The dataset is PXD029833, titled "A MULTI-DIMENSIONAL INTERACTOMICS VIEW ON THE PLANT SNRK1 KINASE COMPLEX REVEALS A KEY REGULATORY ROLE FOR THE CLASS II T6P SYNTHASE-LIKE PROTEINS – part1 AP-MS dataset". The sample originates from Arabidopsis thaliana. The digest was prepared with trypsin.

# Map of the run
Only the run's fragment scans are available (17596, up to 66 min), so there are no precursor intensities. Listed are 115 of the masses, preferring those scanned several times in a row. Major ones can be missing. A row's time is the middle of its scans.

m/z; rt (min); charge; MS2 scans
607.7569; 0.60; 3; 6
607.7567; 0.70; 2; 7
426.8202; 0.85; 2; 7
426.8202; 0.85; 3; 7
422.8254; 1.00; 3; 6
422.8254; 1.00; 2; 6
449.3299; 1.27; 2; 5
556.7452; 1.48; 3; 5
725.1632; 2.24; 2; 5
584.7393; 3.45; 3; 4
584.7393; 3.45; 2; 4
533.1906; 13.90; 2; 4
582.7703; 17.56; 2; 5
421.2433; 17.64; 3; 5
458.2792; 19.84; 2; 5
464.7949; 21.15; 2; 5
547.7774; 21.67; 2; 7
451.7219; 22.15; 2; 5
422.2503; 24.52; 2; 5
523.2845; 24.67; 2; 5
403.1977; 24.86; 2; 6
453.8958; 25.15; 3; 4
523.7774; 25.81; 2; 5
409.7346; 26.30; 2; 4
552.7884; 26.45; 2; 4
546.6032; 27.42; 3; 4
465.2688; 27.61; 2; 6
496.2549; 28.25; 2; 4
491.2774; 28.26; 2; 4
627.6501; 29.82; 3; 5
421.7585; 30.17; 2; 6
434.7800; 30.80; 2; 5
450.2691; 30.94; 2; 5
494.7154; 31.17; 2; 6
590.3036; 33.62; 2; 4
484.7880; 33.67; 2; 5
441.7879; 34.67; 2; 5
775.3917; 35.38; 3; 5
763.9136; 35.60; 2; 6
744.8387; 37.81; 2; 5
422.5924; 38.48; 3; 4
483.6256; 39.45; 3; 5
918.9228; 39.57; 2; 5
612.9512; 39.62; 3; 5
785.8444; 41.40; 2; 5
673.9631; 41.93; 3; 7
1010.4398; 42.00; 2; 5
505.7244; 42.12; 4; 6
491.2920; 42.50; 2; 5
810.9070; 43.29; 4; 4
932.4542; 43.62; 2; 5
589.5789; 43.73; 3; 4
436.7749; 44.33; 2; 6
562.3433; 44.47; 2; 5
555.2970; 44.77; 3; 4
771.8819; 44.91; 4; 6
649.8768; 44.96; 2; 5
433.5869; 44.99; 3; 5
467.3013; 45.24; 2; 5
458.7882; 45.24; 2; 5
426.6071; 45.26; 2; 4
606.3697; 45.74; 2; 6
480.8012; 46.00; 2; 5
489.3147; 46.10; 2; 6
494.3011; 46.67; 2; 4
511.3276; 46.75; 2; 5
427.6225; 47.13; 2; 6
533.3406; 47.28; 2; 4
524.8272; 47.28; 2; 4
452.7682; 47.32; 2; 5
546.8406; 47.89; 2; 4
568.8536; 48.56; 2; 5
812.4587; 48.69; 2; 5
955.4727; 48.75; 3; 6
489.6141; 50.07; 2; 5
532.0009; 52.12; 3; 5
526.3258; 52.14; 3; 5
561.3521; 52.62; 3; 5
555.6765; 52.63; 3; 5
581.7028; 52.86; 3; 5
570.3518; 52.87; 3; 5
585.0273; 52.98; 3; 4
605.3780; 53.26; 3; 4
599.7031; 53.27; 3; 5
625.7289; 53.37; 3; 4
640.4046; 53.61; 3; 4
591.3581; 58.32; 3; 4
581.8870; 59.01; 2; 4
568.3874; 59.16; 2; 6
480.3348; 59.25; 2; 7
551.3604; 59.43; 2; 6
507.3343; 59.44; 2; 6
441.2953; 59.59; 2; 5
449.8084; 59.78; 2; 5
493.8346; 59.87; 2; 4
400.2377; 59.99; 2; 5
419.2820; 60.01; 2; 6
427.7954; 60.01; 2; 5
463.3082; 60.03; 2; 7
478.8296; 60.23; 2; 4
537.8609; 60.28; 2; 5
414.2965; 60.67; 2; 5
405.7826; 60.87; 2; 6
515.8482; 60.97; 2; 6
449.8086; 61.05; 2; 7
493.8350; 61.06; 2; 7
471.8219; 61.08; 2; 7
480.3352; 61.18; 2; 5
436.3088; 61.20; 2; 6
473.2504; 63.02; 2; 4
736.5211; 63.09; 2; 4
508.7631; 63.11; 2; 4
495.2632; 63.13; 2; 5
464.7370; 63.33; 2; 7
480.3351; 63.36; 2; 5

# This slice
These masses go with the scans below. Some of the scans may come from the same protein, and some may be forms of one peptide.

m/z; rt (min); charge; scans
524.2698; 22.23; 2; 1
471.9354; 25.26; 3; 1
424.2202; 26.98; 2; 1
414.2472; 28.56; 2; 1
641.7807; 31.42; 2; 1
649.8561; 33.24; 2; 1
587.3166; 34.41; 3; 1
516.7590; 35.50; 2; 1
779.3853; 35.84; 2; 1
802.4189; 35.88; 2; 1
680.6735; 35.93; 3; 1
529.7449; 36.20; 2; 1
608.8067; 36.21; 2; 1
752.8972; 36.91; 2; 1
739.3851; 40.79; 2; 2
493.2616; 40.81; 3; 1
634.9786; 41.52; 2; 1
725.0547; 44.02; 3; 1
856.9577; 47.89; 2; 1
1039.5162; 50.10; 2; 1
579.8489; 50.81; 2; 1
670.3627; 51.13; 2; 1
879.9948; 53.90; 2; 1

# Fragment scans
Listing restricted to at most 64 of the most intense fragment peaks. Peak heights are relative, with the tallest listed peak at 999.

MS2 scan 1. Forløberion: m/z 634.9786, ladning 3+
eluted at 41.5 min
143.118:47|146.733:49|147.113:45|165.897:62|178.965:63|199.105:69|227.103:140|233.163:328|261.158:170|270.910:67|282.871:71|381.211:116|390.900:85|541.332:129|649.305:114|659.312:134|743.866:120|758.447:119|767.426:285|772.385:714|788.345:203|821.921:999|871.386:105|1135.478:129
Best candidate: LKEGIPELSM[Oxidation]EDYFSK via the M+1 peak (0.90)
Source protein: Style cell-cycle inhibitor 1 (SCI1, Q8GWY0)
Peak annotations:
- 147.11: y1
- 381.21: y3
- 659.31: y5
- 788.35: y6
- 1135.48: y9
- 541.33: b5
- 767.43: b7
- 871.39: y7-CH4SO

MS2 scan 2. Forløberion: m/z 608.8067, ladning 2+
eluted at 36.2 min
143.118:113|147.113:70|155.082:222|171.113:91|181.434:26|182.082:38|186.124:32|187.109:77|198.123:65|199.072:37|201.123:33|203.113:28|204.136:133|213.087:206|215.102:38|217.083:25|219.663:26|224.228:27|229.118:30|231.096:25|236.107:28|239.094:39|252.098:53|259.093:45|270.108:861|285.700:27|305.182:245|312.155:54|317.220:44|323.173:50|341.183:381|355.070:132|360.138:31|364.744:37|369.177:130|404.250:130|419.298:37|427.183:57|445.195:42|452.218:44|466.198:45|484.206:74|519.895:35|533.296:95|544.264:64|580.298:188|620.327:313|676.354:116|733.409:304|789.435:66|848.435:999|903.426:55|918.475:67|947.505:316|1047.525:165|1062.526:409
Best candidate: GPDVDLSEVTGK (0.99)
Source protein: Signal recognition particle 9 kDa protein (SRP9, Q9SMU7)
Peak annotations:
- 147.11: y1
- 204.14: y2
- 305.18: y3
- 404.25: y4
- 533.30: y5
- 620.33: y6
- 733.41: y7
- 848.44: y8
- 947.51: y9
- 1062.53: y10
- 580.30: y11++
- 155.08: b2
- 270.11: b3
- 369.18: b4
- 484.21: b5
- 186.12: y2-H2O
- 187.11: y2-NH3
- 252.10: b3-H2O
- 466.20: b5-H2O
- 341.18: a4
- 199.07: int(SE-H2O)
- 201.12: int(LS)
- 213.09: int(PD)
- 215.10: int(DV)
- 217.08: int(SE)
- 229.12: int(DL)
- 312.16: int(PDV)
- 427.18: int(PDVD)
- 445.20: int(DLSE)

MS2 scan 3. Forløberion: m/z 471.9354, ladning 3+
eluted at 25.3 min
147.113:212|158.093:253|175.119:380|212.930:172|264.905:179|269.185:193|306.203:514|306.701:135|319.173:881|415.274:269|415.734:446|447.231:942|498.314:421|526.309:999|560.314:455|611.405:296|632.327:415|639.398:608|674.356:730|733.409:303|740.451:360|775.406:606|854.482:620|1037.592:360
Best candidate: LRQQITNLQGSR (0.99)
Source protein: Vacuolar protein sorting-associated protein 2 homolog 2 (VPS2.2, Q0WTY4)
Peak annotations:
- 175.12: y1
- 319.17: y3
- 447.23: y4
- 560.31: y5
- 674.36: y6
- 775.41: y7
- 526.31: b4
- 639.40: b5
- 854.48: b7
- 158.09: y1-NH3
- 498.31: a4

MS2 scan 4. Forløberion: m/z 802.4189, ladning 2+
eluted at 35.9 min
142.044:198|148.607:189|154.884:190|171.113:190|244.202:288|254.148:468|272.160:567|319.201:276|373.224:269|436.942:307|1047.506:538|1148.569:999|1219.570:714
Best candidate: GITIATAHVEYETAK (0.90)
Source protein: Elongation factor Tu, mitochondrial (TUFA, Q9ZT91)
Peak annotations:
- 319.20: y3
- 1047.51: y9
- 1148.57: y10
- 171.11: b2
- 272.16: b3
- 254.15: b3-H2O

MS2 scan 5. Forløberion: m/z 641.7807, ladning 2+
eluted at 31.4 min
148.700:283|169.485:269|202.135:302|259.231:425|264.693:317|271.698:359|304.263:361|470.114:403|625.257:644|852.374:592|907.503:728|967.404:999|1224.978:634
Best candidate: SDIDNLDDGYR (0.90)
Source protein: Probable WRKY transcription factor 48 (WRKY48, Q9FGZ4)
Peak annotations:
- 625.26: y5
- 852.37: y7
- 967.40: y8

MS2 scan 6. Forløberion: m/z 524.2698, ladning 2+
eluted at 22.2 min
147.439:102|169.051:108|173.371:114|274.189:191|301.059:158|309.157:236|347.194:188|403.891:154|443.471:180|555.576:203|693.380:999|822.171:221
Best candidate: [Gln->pyro-Glu]-QGSVPNAHVR (0.60)
Source protein: Putative DEAD-box ATP-dependent RNA helicase 29 (RH29, O49289), if the peptide is right
Peak annotations:
- 274.19: y2
- 693.38: y6
- 347.19: y6++

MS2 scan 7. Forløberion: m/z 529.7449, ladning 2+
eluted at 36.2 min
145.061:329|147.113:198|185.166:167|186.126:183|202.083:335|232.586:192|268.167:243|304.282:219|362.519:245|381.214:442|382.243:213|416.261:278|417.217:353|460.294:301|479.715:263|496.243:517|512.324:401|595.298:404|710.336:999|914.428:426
Best candidate: SGGFDVDFSK (0.99)
Source protein: Cystatin/monellin superfamily protein (MUG13.8, Q9FF68)
Peak annotations:
- 147.11: y1
- 381.21: y3
- 496.24: y4
- 710.34: y6
- 914.43: y8
- 145.06: b2
- 202.08: b3

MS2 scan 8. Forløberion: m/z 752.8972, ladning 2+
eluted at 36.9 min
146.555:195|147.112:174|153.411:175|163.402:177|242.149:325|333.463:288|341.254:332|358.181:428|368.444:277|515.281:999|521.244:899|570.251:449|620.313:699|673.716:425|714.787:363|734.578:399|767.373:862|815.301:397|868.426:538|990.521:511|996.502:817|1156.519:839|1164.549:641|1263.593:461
Best candidate: KLVYEELDPEAAK (0.90)
Source protein: Uncharacterized protein (Q9FMN9)
Peak annotations:
- 147.11: y1
- 515.28: y5
- 1164.55: y10
- 1263.59: y11
- 341.25: b3
- 990.52: b8

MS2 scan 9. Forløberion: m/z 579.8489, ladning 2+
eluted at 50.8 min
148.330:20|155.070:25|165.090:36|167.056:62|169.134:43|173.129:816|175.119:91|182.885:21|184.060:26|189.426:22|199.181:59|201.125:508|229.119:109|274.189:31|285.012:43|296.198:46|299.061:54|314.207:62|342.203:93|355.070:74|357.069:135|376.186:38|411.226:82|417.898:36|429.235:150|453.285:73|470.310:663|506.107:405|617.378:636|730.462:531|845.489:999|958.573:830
Best candidate: SLLDLFPVVR (0.99)
Source protein: Uncharacterized protein (Q9FMN9)
Peak annotations:
- 175.12: y1
- 274.19: y2
- 470.31: y4
- 617.38: y5
- 730.46: y6
- 845.49: y7
- 958.57: y8
- 201.13: b2
- 314.21: b3
- 429.24: b4
- 453.29: y4-NH3
- 296.20: b3-H2O
- 411.23: b4-H2O
- 173.13: a2
- 229.12: int(LD)
- 342.20: int(LLD)
- 376.19: int(DLF)

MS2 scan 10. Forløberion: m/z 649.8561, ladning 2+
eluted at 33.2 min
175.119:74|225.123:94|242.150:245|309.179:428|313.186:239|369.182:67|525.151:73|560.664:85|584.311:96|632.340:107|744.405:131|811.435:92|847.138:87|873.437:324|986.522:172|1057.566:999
Best candidate: LQALEQQAELR (0.99)
Source protein: Transcription factor VIP1 (VIP1, Q9MA75)
Peak annotations:
- 175.12: y1
- 744.41: y6
- 873.44: y7
- 986.52: y8
- 1057.57: y9
- 242.15: b2
- 313.19: b3
- 811.44: b7
- 584.31: y10-H2O++
- 225.12: b2-NH3

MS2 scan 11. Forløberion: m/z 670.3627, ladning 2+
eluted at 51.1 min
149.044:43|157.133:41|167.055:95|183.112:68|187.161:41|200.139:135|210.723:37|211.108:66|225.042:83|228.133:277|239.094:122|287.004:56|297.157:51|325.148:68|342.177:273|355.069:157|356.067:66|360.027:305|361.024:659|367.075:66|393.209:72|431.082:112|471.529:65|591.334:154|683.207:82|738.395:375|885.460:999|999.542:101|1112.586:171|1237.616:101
Best candidate: LNNIFFTLMAR (0.99)
Source protein: Signal recognition particle 9 kDa protein (SRP9, Q9SMU7)
Peak annotations:
- 591.33: y5
- 738.40: y6
- 885.46: y7
- 1112.59: y9
- 228.13: b2
- 342.18: b3
- 211.11: b2-NH3
- 325.15: b3-NH3
- 200.14: a2

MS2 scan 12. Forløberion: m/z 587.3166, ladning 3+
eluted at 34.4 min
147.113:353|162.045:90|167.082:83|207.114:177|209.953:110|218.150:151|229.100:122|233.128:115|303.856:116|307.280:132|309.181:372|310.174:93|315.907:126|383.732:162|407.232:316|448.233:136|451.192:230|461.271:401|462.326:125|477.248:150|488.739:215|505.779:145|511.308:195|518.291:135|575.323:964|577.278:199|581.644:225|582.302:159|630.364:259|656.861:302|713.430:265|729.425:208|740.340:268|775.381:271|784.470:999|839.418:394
Best candidate: RGITIATAHVEYETAK (0.99)
Source protein: Elongation factor Tu, mitochondrial (TUFA, Q9ZT91)
Peak annotations:
- 147.11: y1
- 218.15: y2
- 448.23: y4
- 740.34: y6
- 839.42: y7
- 488.74: y8++
- 713.43: b7
- 784.47: b8
- 461.27: b9++
- 575.32: b11++
- 656.86: b12++
- 383.73: b8-H2O++
- 581.64: p-NH3+++

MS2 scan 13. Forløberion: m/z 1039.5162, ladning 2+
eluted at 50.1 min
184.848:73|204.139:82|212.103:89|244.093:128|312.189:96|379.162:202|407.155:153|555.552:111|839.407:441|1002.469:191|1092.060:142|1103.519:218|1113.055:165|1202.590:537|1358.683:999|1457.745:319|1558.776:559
Best candidate: DAGYLTVGVVTYPFSFEGR (0.99)
Source protein: Cell division protein FtsZ homolog 1, chloroplastic (FTSZ1, Q42545)
Peak annotations:
- 839.41: y7
- 1002.47: y8
- 1103.52: y9
- 1202.59: y10
- 1358.68: y12
- 1457.75: y13
- 244.09: b3
- 407.16: b4
- 379.16: a4

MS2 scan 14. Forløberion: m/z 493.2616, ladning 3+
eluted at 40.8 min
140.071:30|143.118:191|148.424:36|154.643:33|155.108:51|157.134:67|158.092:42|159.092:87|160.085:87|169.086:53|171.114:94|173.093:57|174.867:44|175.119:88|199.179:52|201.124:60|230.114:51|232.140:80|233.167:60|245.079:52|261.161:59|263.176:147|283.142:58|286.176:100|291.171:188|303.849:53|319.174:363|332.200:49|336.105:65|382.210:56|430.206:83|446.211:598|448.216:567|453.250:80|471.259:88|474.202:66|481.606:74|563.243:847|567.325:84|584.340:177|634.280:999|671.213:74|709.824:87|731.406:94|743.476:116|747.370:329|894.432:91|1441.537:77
Best candidate: AVQTALFLADESGR (0.99)
Source protein: Protein OXIDATIVE STRESS 3 LIKE 6 (O3L6, Q945P6)
Peak annotations:
- 175.12: y1
- 232.14: y2
- 319.17: y3
- 448.22: y4
- 563.24: y5
- 634.28: y6
- 747.37: y7
- 894.43: y8
- 171.11: b2
- 471.26: b5
- 584.34: b6
- 731.41: b7
- 158.09: y1-NH3
- 430.21: y4-H2O
- 382.21: b4-H2O
- 453.25: b5-H2O
- 143.12: a2
- 173.09: int(TA)
- 230.11: int(QT)
- 233.17: int(LF-CO)
- 245.08: int(DE)
- 261.16: int(LF)
- 286.18: int(TAL)
- 332.20: int(ALF)

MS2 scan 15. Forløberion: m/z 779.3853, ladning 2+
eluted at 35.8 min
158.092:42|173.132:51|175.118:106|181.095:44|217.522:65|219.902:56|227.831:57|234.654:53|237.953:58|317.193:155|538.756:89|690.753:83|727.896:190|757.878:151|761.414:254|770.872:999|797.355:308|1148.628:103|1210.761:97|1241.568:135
Best candidate: RTYFNDLTTEAAR (0.90)
Source protein: Style cell-cycle inhibitor 1 (SCI1, Q8GWY0)
Peak annotations:
- 175.12: y1
- 317.19: y3
- 761.41: y7
- 797.36: b6
- 1241.57: b10
- 158.09: y1-NH3
- 770.87: p-NH3++

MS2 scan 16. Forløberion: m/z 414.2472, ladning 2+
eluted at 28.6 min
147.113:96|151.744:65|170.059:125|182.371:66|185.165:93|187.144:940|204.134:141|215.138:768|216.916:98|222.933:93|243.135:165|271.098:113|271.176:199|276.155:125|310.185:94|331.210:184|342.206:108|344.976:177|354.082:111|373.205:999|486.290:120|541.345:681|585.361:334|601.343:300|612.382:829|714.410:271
Best candidate: LEVLPEK (0.99)
Source protein: 10 kDa chaperonin 1, chloroplastic (CPN10-1, Q9M1C2)
Peak annotations:
- 147.11: y1
- 276.16: y2
- 373.21: y3
- 486.29: y4
- 585.36: y5
- 714.41: y6
- 243.14: b2
- 342.21: b3
- 215.14: a2

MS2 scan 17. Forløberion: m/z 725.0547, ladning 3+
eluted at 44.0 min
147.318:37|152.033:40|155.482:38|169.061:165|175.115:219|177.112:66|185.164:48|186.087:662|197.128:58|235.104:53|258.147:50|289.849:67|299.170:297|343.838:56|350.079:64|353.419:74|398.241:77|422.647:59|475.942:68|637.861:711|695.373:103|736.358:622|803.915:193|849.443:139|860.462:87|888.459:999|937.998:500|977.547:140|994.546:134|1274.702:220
Best candidate: GQLVGLSEDPSIKIPVSYDR (0.90)
Source protein: DNA-directed RNA polymerases IV and V subunit 4 (NRPD4, Q6DBA5)
Peak annotations:
- 736.36: y6
- 849.44: y7
- 977.55: y8
- 1274.70: y11
- 637.86: y11++
- 695.37: y12++
- 888.46: y16++
- 938.00: y17++
- 994.55: y18++
- 186.09: b2
- 299.17: b3
- 398.24: b4
- 169.06: b2-NH3
- 197.13: int(PV)
- 258.15: int(GLS)

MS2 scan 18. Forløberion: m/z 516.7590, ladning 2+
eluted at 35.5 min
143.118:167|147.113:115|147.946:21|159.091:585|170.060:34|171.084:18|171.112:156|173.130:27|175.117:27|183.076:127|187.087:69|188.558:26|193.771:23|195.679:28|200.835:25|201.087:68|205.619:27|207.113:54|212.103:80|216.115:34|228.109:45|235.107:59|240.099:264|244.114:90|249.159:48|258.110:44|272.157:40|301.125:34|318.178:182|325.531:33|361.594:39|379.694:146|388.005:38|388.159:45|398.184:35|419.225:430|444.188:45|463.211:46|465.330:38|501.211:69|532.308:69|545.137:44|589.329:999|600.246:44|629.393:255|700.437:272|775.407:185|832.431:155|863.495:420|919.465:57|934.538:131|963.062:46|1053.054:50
Best candidate: [Acetyl]-ASGWGITGNK (0.99)
Source protein: NADH dehydrogenase [ubiquinone] iron-sulfur protein 5-B (At3g62790, Q9LZI6) (or a close relative)
Peak annotations:
- 147.11: y1
- 318.18: y3
- 419.23: y4
- 532.31: y5
- 589.33: y6
- 775.41: y7
- 832.43: y8
- 919.47: y9
- 201.09: b2
- 258.11: b3
- 444.19: b4
- 501.21: b5
- 379.69: y7-NH3++
- 183.08: b2-H2O
- 240.10: b3-H2O
- 143.12: int(GI-CO)
- 171.11: int(GI)
- 388.16: int(SGWG)
- 159.09: immonium W

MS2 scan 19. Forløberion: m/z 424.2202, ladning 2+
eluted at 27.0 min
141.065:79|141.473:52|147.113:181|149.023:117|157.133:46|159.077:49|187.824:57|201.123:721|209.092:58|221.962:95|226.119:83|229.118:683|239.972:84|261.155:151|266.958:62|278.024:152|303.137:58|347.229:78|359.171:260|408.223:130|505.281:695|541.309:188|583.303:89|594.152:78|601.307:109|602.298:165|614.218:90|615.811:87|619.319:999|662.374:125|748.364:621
Best candidate: VENPFNK (0.99)
Source protein: Protein OXIDATIVE STRESS 3 LIKE 6 (O3L6, Q945P6)
Peak annotations:
- 147.11: y1
- 261.16: y2
- 408.22: y3
- 505.28: y4
- 619.32: y5
- 748.36: y6
- 229.12: b2
- 602.30: y5-NH3
- 201.12: a2
- 359.17: int(NPF)

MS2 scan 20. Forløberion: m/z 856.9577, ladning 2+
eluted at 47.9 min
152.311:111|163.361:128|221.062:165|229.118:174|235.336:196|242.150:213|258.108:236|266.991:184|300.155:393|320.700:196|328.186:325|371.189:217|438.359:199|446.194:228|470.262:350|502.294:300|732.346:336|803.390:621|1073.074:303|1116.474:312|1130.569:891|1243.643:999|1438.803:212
Best candidate: LDAAVLDLVADDGQGIK (0.99)
Source protein: Putative DEAD-box ATP-dependent RNA helicase 29 (RH29, O49289)
Peak annotations:
- 502.29: y5
- 732.35: y7
- 803.39: y8
- 1130.57: y11
- 1243.64: y12
- 229.12: b2
- 300.16: b3
- 371.19: b4
- 470.26: b5
- 242.15: int(AAV)
- 258.11: int(DAA)
- 328.19: int(VLD)

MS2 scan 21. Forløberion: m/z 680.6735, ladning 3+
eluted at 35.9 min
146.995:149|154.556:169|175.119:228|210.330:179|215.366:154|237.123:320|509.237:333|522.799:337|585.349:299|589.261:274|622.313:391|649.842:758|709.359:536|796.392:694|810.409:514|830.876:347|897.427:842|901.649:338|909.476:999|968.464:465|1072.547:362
Best candidate: GVTTHTQALYASTSISSGMK (0.90)
Source protein: Vacuolar protein sorting-associated protein 2 homolog 2 (VPS2.2, Q0WTY4)
Peak annotations:
- 509.24: y5
- 622.31: y6
- 709.36: y7
- 810.41: y8
- 897.43: y9
- 968.46: y10
- 796.39: b8
- 909.48: b9
- 1072.55: b10

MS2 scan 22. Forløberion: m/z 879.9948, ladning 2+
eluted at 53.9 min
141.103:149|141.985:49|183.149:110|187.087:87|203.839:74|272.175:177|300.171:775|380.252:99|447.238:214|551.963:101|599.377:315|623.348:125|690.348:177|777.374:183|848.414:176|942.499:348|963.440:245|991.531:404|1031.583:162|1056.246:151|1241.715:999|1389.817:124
Best candidate: LWFAPLGVEFPLEIK (0.90)
Source protein: hypothetical protein (AXX17_At4g13590, A0A178V083)
Peak annotations:
- 599.38: y5
- 1031.58: y9
- 1241.72: y11
- 300.17: b2
- 447.24: b3
- 272.18: a2

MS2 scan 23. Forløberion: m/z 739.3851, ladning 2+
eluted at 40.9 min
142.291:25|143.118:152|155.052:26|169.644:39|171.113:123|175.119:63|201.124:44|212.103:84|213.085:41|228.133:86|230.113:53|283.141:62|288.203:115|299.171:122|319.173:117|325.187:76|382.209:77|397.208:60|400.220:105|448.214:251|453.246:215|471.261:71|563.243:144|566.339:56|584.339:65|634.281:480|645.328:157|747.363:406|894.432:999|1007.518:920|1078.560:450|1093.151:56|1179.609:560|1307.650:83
The same neutral mass as scan 14, in a different charge state and at about the same time. The peaks in common include that scan's b6, y1, y3, y4, y5, y6, y7 and y8.
Best candidate: AVQTALFLADESGR (0.99)
Source protein: Protein OXIDATIVE STRESS 3 LIKE 6 (O3L6, Q945P6)
Peak annotations:
- 175.12: y1
- 319.17: y3
- 448.21: y4
- 563.24: y5
- 634.28: y6
- 747.36: y7
- 894.43: y8
- 1007.52: y9
- 1078.56: y10
- 1179.61: y11
- 1307.65: y12
- 171.11: b2
- 299.17: b3
- 400.22: b4
- 471.26: b5
- 584.34: b6
- 645.33: y12-H2O++
- 382.21: b4-H2O
- 453.25: b5-H2O
- 143.12: a2
- 212.10: int(QT-H2O)
- 228.13: int(VQ)
- 230.11: int(QT)

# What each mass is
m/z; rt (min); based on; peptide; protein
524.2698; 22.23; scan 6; [Gln->pyro-Glu]-QGSVPNAHVR (uncertain); RH29, if the peptide is right
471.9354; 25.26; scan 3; LRQQITNLQGSR; VPS2.2
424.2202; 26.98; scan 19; VENPFNK; O3L6
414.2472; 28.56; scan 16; LEVLPEK; CPN10-1
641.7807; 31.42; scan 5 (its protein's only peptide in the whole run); SDIDNLDDGYR; WRKY48 (rests on one peptide)
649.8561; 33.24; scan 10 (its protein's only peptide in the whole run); LQALEQQAELR; VIP1 (rests on one peptide)
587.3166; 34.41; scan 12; RGITIATAHVEYETAK; TUFA
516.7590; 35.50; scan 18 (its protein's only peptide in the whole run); [Acetyl]-ASGWGITGNK; At3g62790 (or a close relative) (rests on one peptide)
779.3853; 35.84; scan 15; RTYFNDLTTEAAR; SCI1
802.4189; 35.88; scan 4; GITIATAHVEYETAK; TUFA
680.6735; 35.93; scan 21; GVTTHTQALYASTSISSGMK; VPS2.2
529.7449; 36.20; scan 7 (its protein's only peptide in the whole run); SGGFDVDFSK; MUG13.8 (rests on one peptide)
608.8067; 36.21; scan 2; GPDVDLSEVTGK; SRP9
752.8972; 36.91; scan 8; KLVYEELDPEAAK; Uncharacterized protein (Q9FMN9)
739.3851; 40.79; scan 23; AVQTALFLADESGR; O3L6
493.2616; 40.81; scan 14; AVQTALFLADESGR; O3L6
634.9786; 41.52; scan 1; LKEGIPELSM[Oxidation]EDYFSK via the M+1 peak; SCI1
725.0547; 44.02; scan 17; GQLVGLSEDPSIKIPVSYDR; NRPD4
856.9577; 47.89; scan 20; LDAAVLDLVADDGQGIK; RH29
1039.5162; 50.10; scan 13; DAGYLTVGVVTYPFSFEGR; FTSZ1
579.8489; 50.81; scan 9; SLLDLFPVVR; Uncharacterized protein (Q9FMN9)
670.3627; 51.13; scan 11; LNNIFFTLMAR; SRP9
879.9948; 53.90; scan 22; LWFAPLGVEFPLEIK; hypothetical protein (A0A178V083)

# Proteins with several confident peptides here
- Scans 1 and 15: 2 peptides of Style cell-cycle inhibitor 1 (SCI1, Q8GWY0). These scans cover residues 81-96 and 109-121 of its 159 residues.
- Scans 2 and 11: 2 peptides of Signal recognition particle 9 kDa protein (SRP9, Q9SMU7). These scans cover residues 65-87 of its 103 residues.
- Scans 3 and 21: 2 peptides of Vacuolar protein sorting-associated protein 2 homolog 2 (VPS2.2, Q0WTY4). These scans cover residues 68-79 and 84-103 of its 222 residues.
- Scans 4 and 12: 2 peptides of Elongation factor Tu, mitochondrial (TUFA, Q9ZT91). These scans cover residues 114-129 of its 454 residues.
- Scans 8 and 9: 2 peptides of Uncharacterized protein (Q9FMN9). These scans cover residues 8-17 and 207-219 of its 225 residues.
- Scans 14, 19 and 23: 2 peptides of Protein OXIDATIVE STRESS 3 LIKE 6 (O3L6, Q945P6). These scans cover residues 29-42 and 138-144 of its 245 residues.